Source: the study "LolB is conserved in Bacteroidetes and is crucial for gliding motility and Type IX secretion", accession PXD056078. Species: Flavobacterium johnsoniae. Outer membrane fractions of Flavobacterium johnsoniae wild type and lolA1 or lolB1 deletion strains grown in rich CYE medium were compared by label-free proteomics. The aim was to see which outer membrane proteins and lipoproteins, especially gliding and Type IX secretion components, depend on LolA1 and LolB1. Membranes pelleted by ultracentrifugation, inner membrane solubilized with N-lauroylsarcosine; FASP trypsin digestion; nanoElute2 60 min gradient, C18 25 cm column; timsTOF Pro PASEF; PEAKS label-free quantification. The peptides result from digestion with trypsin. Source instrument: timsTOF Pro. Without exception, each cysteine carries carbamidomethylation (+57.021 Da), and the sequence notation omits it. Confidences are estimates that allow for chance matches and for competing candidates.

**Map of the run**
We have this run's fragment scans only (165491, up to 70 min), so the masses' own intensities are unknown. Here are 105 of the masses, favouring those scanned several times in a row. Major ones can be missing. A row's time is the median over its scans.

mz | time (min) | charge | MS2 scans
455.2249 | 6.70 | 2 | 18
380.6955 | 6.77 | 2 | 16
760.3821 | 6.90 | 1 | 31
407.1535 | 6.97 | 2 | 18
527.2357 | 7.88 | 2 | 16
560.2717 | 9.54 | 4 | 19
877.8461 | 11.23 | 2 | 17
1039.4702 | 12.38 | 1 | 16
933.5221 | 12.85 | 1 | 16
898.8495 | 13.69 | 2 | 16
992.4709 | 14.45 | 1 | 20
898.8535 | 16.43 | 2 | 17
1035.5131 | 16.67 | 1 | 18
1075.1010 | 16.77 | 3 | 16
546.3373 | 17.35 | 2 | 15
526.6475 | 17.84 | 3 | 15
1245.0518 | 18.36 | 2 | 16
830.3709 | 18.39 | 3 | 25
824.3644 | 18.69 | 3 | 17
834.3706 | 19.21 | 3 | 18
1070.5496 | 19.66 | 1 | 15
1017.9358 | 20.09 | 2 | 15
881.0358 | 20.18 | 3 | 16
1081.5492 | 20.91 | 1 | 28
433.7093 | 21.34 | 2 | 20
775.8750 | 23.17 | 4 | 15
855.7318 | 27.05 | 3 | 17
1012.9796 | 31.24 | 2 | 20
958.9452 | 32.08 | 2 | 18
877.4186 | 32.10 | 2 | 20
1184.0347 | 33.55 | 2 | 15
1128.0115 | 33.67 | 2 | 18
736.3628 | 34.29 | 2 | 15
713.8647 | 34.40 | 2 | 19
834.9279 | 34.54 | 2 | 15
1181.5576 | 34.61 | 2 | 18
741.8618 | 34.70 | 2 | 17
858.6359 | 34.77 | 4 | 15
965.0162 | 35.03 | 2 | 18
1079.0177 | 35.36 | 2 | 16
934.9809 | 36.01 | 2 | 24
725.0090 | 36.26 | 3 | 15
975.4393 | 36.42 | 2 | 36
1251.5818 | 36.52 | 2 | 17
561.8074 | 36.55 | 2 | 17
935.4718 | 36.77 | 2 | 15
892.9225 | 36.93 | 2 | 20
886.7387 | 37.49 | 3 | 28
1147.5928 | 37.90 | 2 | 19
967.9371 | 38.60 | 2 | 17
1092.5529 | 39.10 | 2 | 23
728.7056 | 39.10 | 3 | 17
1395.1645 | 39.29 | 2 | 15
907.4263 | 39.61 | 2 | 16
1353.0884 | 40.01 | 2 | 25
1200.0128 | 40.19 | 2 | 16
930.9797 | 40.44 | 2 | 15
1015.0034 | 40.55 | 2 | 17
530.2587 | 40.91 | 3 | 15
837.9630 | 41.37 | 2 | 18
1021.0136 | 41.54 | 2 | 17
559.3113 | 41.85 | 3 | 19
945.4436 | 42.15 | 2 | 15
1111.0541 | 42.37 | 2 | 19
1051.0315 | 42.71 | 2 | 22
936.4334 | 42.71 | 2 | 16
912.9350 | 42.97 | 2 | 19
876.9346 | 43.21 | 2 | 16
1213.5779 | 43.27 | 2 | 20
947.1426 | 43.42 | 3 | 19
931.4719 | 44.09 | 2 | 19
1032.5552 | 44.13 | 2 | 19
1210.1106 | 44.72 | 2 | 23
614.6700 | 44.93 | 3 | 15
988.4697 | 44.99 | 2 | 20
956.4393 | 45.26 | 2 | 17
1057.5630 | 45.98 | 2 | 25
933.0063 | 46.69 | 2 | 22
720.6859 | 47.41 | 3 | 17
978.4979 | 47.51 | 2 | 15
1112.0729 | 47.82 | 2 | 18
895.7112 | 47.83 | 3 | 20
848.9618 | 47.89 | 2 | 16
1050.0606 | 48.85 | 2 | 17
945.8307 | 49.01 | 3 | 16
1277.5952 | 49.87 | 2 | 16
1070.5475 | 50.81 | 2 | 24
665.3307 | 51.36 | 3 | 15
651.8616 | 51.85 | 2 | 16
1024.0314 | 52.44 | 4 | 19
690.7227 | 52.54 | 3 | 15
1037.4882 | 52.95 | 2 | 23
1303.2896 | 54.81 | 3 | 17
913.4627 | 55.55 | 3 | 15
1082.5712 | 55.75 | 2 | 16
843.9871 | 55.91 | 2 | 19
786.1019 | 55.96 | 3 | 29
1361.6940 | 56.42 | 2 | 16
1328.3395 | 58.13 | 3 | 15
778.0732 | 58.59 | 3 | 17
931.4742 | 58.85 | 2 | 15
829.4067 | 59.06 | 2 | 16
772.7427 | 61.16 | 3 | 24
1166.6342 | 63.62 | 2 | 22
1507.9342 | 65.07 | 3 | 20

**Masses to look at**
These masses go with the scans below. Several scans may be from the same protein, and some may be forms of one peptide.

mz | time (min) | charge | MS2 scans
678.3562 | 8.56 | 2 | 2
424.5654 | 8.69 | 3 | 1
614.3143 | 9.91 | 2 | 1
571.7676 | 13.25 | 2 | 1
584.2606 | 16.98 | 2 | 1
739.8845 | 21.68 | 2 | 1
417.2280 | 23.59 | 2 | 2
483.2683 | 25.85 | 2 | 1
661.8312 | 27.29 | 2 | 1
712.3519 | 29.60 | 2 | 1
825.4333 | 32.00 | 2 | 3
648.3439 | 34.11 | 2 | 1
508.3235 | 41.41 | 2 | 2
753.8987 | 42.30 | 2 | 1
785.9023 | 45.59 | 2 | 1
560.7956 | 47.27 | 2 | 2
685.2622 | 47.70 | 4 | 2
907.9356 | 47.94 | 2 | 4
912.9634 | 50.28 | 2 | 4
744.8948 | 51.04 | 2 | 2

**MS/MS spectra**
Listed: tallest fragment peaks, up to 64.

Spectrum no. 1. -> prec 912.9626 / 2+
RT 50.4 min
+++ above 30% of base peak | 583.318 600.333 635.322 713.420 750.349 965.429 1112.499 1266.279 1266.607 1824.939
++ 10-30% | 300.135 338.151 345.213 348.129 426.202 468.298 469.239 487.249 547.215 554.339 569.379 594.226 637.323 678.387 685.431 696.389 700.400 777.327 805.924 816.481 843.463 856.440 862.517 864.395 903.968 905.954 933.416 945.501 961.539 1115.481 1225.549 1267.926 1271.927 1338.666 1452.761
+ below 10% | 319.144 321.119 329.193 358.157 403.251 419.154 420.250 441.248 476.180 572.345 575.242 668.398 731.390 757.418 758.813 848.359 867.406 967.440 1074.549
Fragment matches: b5-H2O+ = 469.239, b5+ = 487.249, b6-NH3+ = 583.318, b6+ = 600.333, y5+ = 635.322, b7-NH3+ = 696.389, b7+ = 713.420, y6+ = 750.349, b8-NH3+ = 843.463, y7+ = 864.395, precursor-H2O++ = 903.968, b9+ = 961.539, y8+ = 965.429, y9+ = 1112.499, y11+ = 1338.666
Possible identities:
  NTTGLLLFTNDTDMIR 90%
Protein: Ribosomal large subunit pseudouridine synthase B (SAMN05444388_101561, A0A1M5GUI8)

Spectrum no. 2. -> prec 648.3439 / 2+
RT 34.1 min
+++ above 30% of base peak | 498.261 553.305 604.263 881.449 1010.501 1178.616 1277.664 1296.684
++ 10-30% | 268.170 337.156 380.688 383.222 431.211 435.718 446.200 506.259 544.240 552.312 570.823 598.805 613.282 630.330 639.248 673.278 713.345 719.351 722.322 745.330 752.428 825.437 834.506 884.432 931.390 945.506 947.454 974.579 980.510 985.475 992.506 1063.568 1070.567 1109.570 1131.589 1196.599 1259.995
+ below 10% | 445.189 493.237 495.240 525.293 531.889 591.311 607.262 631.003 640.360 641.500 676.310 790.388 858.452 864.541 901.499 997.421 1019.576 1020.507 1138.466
Fragment matches: b3-H2O+ = 268.170, internal-SVEE = 445.189, y4+ = 552.312, y10++ = 598.805, y6+ = 752.428, y7+ = 881.449, y8-H2O+ = 992.506, y8+ = 1010.501, b9+ = 1020.507, y9+ = 1109.570, y10-H2O+ = 1178.616, y10+ = 1196.599
Possible identities:
  VSVEEISYIEK 99%
Protein: Ribosomal large subunit pseudouridine synthase B (SAMN05444388_101561, A0A1M5GUI8)

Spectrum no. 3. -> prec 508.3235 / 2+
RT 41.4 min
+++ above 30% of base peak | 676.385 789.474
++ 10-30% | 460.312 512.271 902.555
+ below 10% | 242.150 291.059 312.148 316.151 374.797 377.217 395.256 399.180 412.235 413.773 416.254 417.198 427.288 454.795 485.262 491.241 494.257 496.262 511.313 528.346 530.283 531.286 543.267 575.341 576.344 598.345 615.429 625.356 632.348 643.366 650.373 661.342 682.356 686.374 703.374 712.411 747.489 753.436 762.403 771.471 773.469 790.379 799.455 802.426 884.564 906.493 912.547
Fragment matches: internal-DLS = 316.151, internal-TDLS = 417.198, y4+ = 460.312, y5+ = 575.341, y6+ = 676.385, y7-H2O+ = 771.471, y7+ = 789.474, y8+ = 902.555
Possible identities:
  IILTDLSIK 98%
Protein: DNA polymerase-3 subunit delta (SAMN05444388_108164, A0A1M5RIQ4)

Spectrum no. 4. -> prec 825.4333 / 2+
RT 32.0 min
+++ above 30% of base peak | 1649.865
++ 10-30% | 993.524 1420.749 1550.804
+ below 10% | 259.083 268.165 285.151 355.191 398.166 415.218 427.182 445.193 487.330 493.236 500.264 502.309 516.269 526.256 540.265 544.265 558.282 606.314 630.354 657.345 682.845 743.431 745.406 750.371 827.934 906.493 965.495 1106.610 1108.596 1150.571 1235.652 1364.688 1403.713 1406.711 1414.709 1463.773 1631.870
Relative to scan 2, the neutral mass is about 354.18 Da heavier. Moved by the same mass: scan 2's y4+ to 906.493 (y7+ here), y6+ to 1106.610 (y9+ here), y7+ to 1235.652 (y10+ here), y8+ to 1364.688 (y11+ here), y9+ to 1463.773 (y12+ here).
Fragment matches: b3-H2O+ = 268.165, y3-H2O+ = 355.191, b4+ = 415.218, internal-SVEE = 445.193, a5+ = 516.269, b5-H2O+ = 526.256, b5+ = 544.265, y5+ = 630.354, b6+ = 657.345, y11++ = 682.845, y6+ = 743.431, y7+ = 906.493, y8+ = 993.524, y9+ = 1106.610, y10+ = 1235.652, y11+ = 1364.688, b12+ = 1406.711, y12+ = 1463.773, y13+ = 1550.804, precursor+ = 1649.865
Possible identities:
  VSVEEISYIEKEPK 99%
Protein: Ribosomal large subunit pseudouridine synthase B (SAMN05444388_101561, A0A1M5GUI8)

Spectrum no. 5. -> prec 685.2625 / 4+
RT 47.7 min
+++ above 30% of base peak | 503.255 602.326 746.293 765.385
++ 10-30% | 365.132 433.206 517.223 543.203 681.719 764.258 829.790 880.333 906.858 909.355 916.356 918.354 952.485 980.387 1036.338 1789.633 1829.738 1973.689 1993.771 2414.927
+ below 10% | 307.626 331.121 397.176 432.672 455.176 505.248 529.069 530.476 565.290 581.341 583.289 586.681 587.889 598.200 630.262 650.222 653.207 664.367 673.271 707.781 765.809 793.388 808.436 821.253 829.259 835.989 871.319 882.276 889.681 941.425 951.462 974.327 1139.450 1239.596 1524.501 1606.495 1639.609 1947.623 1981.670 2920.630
Fragment matches: none
Possible identities: unknown

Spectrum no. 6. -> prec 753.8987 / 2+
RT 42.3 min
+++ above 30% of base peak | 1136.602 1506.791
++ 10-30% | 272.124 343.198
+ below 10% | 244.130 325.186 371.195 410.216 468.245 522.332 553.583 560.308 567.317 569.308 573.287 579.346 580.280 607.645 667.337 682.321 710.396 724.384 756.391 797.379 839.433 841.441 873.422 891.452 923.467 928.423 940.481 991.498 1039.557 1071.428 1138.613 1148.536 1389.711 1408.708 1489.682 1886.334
Fragment matches: a3+ = 244.130, b3+ = 272.124, a4+ = 343.198, b4+ = 371.195, b5+ = 468.245, y4+ = 522.332, b6+ = 567.317, y5+ = 579.346, y6+ = 710.396, y7+ = 839.433, y8-NH3+ = 923.467, y8+ = 940.481, y9+ = 1039.557, y10+ = 1136.602, b11+ = 1148.536, y13-H2O+ = 1389.711, precursor+ = 1506.791
Possible identities:
  VN(deam)GVPVTEMGYLVK 95%
Protein: Ribosomal large subunit pseudouridine synthase B (SAMN05444388_101561, A0A1M5GUI8)

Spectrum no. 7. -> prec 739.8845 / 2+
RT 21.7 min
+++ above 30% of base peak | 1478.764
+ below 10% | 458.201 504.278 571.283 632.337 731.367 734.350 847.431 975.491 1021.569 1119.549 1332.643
Fragment matches: b4+ = 458.201, y5+ = 504.278, b5+ = 571.283, y6+ = 632.337, precursor-NH3++ = 731.367, b6+ = 734.350, b7+ = 847.431, b8+ = 975.491, y9+ = 1021.569, b10+ = 1119.549, b12+ = 1332.643, precursor+ = 1478.764
Possible identities:
  RDADLYIQSGNVK 45%
  RDADIYIQSGNVK 45%
These differ only by I and L, which have the same mass.
Protein: Ribosomal large subunit pseudouridine synthase B (SAMN05444388_101561, A0A1M5GUI8)

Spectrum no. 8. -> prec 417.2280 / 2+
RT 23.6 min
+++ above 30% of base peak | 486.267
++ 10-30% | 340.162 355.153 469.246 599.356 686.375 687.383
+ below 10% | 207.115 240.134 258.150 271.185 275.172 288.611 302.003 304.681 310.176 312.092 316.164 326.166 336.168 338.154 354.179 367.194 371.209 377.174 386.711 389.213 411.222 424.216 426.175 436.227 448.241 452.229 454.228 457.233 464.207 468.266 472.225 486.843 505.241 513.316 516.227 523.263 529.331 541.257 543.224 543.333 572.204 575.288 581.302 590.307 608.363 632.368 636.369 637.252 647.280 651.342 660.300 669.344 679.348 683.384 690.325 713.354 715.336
Fragment matches: a2+ = 207.115, y2-NH3+ = 258.150, y2+ = 275.172, internal-PNQ = 340.162, y3+ = 389.213, y4-NH3+ = 469.246, y4+ = 486.267, y5+ = 599.356, b6-H2O+ = 669.344, y6+ = 686.375
Possible identities:
  FSLPNQK 99%
Protein: Ribosomal large subunit pseudouridine synthase B (SAMN05444388_101561, A0A1M5GUI8)

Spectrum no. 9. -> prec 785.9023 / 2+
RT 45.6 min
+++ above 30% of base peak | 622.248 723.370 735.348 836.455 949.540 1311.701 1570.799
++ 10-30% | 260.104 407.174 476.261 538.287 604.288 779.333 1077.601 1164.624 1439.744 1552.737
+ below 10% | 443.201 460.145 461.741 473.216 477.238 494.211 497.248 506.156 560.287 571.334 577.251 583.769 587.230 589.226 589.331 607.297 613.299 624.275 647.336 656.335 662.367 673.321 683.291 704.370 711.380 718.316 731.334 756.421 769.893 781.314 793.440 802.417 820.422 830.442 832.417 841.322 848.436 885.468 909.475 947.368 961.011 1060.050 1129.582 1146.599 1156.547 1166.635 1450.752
Fragment matches: b2+ = 260.104, b3+ = 407.174, b4+ = 494.211, y4+ = 538.287, y11-H2O++ = 647.336, y12-H2O++ = 711.380, b6-NH3+ = 718.316, y6+ = 723.370, b6+ = 735.348, y7+ = 836.455, b7+ = 848.436, y8+ = 949.540, y9+ = 1077.601, y10-H2O+ = 1146.599, y10+ = 1164.624, y11+ = 1311.701, y12+ = 1439.744, precursor+ = 1570.799
Possible identities:
  MQFSQILGQDYIK 99%
Protein: DNA polymerase-3 subunit delta (SAMN05444388_108164, A0A1M5RIQ4)

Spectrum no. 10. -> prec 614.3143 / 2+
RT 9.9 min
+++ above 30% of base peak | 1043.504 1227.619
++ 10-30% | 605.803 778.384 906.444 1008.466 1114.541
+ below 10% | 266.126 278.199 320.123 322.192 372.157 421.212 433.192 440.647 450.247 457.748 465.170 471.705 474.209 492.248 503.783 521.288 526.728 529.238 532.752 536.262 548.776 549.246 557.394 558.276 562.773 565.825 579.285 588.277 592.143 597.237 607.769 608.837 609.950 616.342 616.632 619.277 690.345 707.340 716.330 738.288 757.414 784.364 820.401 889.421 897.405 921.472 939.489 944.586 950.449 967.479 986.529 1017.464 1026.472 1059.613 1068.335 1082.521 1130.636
Fragment matches: b3+ = 322.192, b4+ = 450.247, b5+ = 521.288, b10-NH3++ = 532.752, y5+ = 579.285, precursor-NH3++ = 605.803, y6+ = 707.340, y7+ = 778.384, b8+ = 820.401, y8-NH3+ = 889.421, y8+ = 906.444, b9-NH3+ = 950.449, b9+ = 967.479, y9-NH3+ = 1026.472, y9+ = 1043.504, y10+ = 1114.541, precursor+ = 1227.619
Possible identities:
  IAHQAQGNFNK 99%
Protein: DNA polymerase-3 subunit delta (SAMN05444388_108164, A0A1M5RIQ4)

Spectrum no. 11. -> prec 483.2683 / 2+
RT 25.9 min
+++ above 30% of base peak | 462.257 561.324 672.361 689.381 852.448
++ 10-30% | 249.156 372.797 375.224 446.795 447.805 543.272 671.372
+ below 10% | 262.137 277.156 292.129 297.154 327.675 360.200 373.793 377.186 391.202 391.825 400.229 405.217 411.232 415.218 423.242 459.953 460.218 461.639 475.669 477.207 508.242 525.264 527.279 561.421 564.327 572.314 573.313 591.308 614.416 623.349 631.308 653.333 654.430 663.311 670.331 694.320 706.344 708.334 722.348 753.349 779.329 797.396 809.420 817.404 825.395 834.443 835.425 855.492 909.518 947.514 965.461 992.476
Fragment matches: a2+ = 249.156, y2+ = 262.137, b2+ = 277.156, internal-YQ = 292.129, y3+ = 375.224, b3+ = 405.217, internal-VSLD = 415.218, y4+ = 462.257, y5+ = 561.324, b5-H2O+ = 573.313, b5+ = 591.308, y6-H2O+ = 671.372, y6-NH3+ = 672.361, y6+ = 689.381, y7-H2O+ = 834.443, y7-NH3+ = 835.425, y7+ = 852.448
Possible identities:
  IYQVSLDK 99%
Protein: Ribosomal large subunit pseudouridine synthase B (SAMN05444388_101561, A0A1M5GUI8)

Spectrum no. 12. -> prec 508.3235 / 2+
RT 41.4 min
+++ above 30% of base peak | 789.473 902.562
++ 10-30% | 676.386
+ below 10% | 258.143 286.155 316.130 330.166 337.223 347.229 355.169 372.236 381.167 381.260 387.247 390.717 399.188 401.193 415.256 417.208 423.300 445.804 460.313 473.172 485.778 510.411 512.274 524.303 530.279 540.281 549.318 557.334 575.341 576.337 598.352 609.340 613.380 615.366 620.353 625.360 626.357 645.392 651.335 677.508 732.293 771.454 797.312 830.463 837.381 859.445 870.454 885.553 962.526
Same precursor as scan 3 and at about the same time. Recurring here: that scan's y4+, y5+, y6+, y7+ and y8+.
Fragment matches: internal-LTD = 330.166, y3+ = 347.229, b4-H2O+ = 423.300, y4+ = 460.313, y5-H2O+ = 557.334, y5+ = 575.341, y6+ = 676.386, y7+ = 789.473, y8+ = 902.562
Possible identities:
  IILTDLSIK 99%
Protein: DNA polymerase-3 subunit delta (SAMN05444388_108164, A0A1M5RIQ4)

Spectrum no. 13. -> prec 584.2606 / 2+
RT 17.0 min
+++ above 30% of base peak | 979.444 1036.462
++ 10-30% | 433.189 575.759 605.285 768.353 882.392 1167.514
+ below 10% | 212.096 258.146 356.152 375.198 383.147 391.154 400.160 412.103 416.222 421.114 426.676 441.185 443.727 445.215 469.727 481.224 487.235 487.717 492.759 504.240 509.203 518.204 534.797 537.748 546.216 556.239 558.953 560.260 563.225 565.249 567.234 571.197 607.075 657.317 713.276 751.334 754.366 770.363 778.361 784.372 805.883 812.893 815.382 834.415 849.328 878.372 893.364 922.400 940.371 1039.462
Fragment matches: y3+ = 375.198, b4+ = 400.160, y7-NH3++ = 433.189, y8-H2O++ = 481.224, y4+ = 504.240, b5+ = 563.225, y5+ = 605.285, y6-NH3+ = 751.334, y6+ = 768.353, y7+ = 882.392, y8+ = 979.444, y9+ = 1036.462
Possible identities:
  MGPNYTEAER 99%
Protein: 2TM domain-containing protein (Fjoh_4912, A5FA56)

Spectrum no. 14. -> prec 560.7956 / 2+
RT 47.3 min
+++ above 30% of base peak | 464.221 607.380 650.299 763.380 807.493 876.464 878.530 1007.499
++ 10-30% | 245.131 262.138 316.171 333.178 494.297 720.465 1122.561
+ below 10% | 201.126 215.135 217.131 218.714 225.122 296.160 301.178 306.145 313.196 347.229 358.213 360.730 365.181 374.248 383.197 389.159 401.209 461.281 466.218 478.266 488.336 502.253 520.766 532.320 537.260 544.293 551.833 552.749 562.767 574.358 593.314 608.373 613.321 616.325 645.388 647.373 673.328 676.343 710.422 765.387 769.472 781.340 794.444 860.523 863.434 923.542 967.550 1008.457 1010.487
Fragment matches: b2+ = 245.131, y2+ = 262.138, y3+ = 333.178, b3+ = 358.213, y4+ = 464.221, internal-MIIW = 544.293, y5+ = 650.299, y6+ = 763.380, y7+ = 876.464, y8+ = 1007.499
Possible identities:
  IMIIWMADK 99%
Protein: DNA polymerase-3 subunit delta (SAMN05444388_108164, A0A1M5RIQ4)

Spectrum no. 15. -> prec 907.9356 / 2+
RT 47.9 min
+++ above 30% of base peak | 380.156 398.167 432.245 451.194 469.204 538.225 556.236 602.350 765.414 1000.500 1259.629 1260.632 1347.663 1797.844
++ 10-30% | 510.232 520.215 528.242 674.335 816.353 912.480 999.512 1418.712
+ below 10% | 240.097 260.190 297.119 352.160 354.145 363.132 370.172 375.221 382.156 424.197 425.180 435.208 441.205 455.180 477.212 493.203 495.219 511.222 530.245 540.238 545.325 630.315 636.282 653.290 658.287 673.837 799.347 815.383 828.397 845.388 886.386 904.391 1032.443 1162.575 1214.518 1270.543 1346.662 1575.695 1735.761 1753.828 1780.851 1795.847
Fragment matches: none
Possible identities: not identified

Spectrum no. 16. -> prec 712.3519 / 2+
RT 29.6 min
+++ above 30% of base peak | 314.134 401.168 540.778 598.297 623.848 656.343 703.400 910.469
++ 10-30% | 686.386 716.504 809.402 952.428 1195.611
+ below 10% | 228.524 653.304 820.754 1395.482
Fragment matches: b4+ = 401.168, y9++ = 540.778, y10++ = 598.297, y5+ = 653.304, y7+ = 910.469
Possible identities:
  DIDGLEKEYDVK 90%
Protein: YceI-like domain-containing protein (SAMN05444388_10347, A0A1M5KE98)

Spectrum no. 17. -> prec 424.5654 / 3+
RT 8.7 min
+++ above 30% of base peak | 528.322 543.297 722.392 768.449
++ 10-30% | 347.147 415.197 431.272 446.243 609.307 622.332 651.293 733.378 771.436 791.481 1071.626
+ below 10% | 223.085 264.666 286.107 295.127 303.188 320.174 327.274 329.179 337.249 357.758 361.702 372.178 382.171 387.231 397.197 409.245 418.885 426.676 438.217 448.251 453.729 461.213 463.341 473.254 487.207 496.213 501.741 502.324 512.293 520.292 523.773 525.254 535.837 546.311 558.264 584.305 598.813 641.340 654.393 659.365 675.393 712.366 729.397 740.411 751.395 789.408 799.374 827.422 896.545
Fragment matches: precursor-NH3+++ = 418.885, y4+ = 446.243, b9-NH3++ = 453.729, b5-NH3+ = 487.207, y5+ = 543.297, y11-NH3++ = 584.305, b7-NH3+ = 712.366, b7+ = 729.397, y7+ = 768.449, y8+ = 896.545
Possible identities:
  SNSSKPKPPMAK 90%
Protein: Ribosomal large subunit pseudouridine synthase B (SAMN05444388_101561, A0A1M5GUI8)

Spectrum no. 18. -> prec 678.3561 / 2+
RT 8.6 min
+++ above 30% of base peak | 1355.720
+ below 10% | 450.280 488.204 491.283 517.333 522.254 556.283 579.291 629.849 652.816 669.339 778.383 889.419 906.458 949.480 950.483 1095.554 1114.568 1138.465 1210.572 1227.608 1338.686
Compared with scan 10, this peptide measures about 128.08 Da heavier. Recurring here: scan 10's y5+, y7+ and y8+. Moved by the same mass: scan 10's b3+ to 450.280 (b4+ here), b9+ to 1095.554 (b10+ here).
Fragment matches: b4+ = 450.280, y9++ = 522.254, y5+ = 579.291, y7+ = 778.383, y8-NH3+ = 889.419, y8+ = 906.458, b10+ = 1095.554, y11+ = 1227.608, precursor+ = 1355.720
Possible identities:
  KIAHQAQGNFNK 90%
Protein: DNA polymerase-3 subunit delta (SAMN05444388_108164, A0A1M5RIQ4)

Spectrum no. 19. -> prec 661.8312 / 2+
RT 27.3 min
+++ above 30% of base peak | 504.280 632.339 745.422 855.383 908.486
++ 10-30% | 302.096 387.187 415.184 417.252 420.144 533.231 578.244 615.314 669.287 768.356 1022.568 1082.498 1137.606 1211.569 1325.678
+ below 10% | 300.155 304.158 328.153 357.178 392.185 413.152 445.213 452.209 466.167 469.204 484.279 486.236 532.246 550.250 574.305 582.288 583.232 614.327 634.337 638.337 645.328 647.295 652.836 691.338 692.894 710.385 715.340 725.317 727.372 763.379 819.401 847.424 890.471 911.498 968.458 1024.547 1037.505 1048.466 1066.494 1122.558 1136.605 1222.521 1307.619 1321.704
Fragment matches: internal-ADL = 300.155, b3+ = 302.096, a4+ = 387.187, internal-DLY = 392.185, b4+ = 415.184, y4+ = 417.252, y5+ = 504.280, a5+ = 550.250, b5+ = 578.244, y6-H2O+ = 614.327, y6-NH3+ = 615.314, y6+ = 632.339, precursor-H2O++ = 652.836, b6+ = 691.338, y7+ = 745.422, b7+ = 819.401, y8-H2O+ = 890.471, y8+ = 908.486, y10+ = 1136.605
Possible identities:
  DADLYIQSGNVK 50%
  DADIYIQSGNVK 50%
These differ only by I and L, which have the same mass.
Protein: Ribosomal large subunit pseudouridine synthase B (SAMN05444388_101561, A0A1M5GUI8)
Further peaks fit a co-eluting peptide: LENISVSYDER [z=2] - b3+ = 357.178, y5+ = 669.287, y6+ = 768.356, y7+ = 855.383

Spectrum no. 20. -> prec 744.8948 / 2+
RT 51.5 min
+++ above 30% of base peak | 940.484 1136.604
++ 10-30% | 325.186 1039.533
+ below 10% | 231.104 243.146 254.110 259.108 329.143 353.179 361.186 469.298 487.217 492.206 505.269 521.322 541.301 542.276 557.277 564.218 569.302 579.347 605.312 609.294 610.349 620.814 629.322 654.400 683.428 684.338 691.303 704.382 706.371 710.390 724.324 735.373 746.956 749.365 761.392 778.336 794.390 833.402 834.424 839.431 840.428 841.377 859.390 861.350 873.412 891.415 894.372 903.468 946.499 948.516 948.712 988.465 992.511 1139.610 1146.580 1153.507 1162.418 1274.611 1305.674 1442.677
Compared with scan 6, the neutral mass is about 18.01 Da lighter. Shared peaks include scan 6's y5+, y6+, y7+, y8+ and y10+. Moved by the same mass: scan 6's b3+ to 254.110, b4+ to 353.179.
Fragment matches: b3+ = 254.110, a4+ = 325.186, b4+ = 353.179, y5+ = 579.347, y6+ = 710.390, b8-H2O+ = 761.392, y7+ = 839.431, y8+ = 940.484, y9+ = 1039.533, y10+ = 1136.604
Possible identities:
  VN(-nh3)GVPVTEMGYLVK 70%
Protein: Ribosomal large subunit pseudouridine synthase B (SAMN05444388_101561, A0A1M5GUI8), if the peptide is right

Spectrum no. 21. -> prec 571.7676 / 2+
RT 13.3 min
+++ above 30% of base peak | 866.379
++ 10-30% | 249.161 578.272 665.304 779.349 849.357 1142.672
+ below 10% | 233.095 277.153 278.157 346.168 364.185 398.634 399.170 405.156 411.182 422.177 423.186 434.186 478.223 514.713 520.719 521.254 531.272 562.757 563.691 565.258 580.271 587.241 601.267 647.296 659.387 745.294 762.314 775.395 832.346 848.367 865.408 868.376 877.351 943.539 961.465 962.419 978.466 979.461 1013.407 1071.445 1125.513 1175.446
Fragment matches: a2+ = 249.161, b2+ = 277.153, b3+ = 364.185, y3-NH3+ = 405.156, y3+ = 422.177, b4+ = 478.223, y4+ = 521.254, precursor-H2O++ = 562.757, b5+ = 565.258, y5+ = 578.272, y6-H2O+ = 647.296, y6+ = 665.304, y7-NH3+ = 762.314, y7+ = 779.349, y8-H2O+ = 848.367, y8-NH3+ = 849.357, y8+ = 866.379, y9-H2O+ = 961.465, y9-NH3+ = 962.419, y9+ = 979.461
Possible identities:
  YISNSGVCSR 99%
Protein: Ribosomal large subunit pseudouridine synthase B (SAMN05444388_101561, A0A1M5GUI8)

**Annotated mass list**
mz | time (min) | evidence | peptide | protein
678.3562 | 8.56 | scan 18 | KIAHQAQGNFNK | DNA polymerase-3 subunit delta (A0A1M5RIQ4)
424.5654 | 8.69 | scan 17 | SNSSKPKPPMAK | Ribosomal large subunit pseudouridine synthase B (A0A1M5GUI8)
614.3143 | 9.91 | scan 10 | IAHQAQGNFNK | DNA polymerase-3 subunit delta (A0A1M5RIQ4)
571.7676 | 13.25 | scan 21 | YISNSGVCSR | Ribosomal large subunit pseudouridine synthase B (A0A1M5GUI8)
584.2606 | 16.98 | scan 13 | MGPNYTEAER | 2TM domain-containing protein (A5FA56)
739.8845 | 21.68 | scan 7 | RDADLYIQSGNVK (I or L uncertain) | Ribosomal large subunit pseudouridine synthase B (A0A1M5GUI8)
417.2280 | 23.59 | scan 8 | FSLPNQK | Ribosomal large subunit pseudouridine synthase B (A0A1M5GUI8)
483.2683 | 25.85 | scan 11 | IYQVSLDK | Ribosomal large subunit pseudouridine synthase B (A0A1M5GUI8)
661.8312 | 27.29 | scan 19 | DADLYIQSGNVK (I or L uncertain) | Ribosomal large subunit pseudouridine synthase B (A0A1M5GUI8)
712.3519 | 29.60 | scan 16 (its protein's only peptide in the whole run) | DIDGLEKEYDVK | YceI-like domain-containing protein (A0A1M5KE98) (rests on one peptide)
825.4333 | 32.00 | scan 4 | VSVEEISYIEKEPK | Ribosomal large subunit pseudouridine synthase B (A0A1M5GUI8)
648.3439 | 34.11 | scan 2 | VSVEEISYIEK | Ribosomal large subunit pseudouridine synthase B (A0A1M5GUI8)
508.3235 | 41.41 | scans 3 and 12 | IILTDLSIK | DNA polymerase-3 subunit delta (A0A1M5RIQ4)
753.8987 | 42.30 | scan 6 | VN(deam)GVPVTEMGYLVK | Ribosomal large subunit pseudouridine synthase B (A0A1M5GUI8)
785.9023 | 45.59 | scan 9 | MQFSQILGQDYIK | DNA polymerase-3 subunit delta (A0A1M5RIQ4)
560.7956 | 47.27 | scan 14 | IMIIWMADK | DNA polymerase-3 subunit delta (A0A1M5RIQ4)
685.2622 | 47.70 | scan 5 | unlabelled | -
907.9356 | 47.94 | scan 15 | unlabelled | -
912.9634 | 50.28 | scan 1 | NTTGLLLFTNDTDMIR | Ribosomal large subunit pseudouridine synthase B (A0A1M5GUI8)
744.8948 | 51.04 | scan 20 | VN(-nh3)GVPVTEMGYLVK (uncertain) | Ribosomal large subunit pseudouridine synthase B (A0A1M5GUI8), if the peptide is right

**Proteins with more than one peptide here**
- Scans 1, 2, 4, 6, 7, 8, 11, 17, 19 and 21: 10 peptides of Ribosomal large subunit pseudouridine synthase B (SAMN05444388_101561, A0A1M5GUI8). These scans cover residues 20-31, 75-111, 173-188, 190-196, 200-207 and 228-241 of its 302 residues. Scan 20 may belong here too.
- Scans 3, 9, 10, 12, 14 and 18: 5 peptides of DNA polymerase-3 subunit delta (SAMN05444388_108164, A0A1M5RIQ4). These scans cover residues 1-13, 154-162, 232-243 and 366-374 of its 382 residues.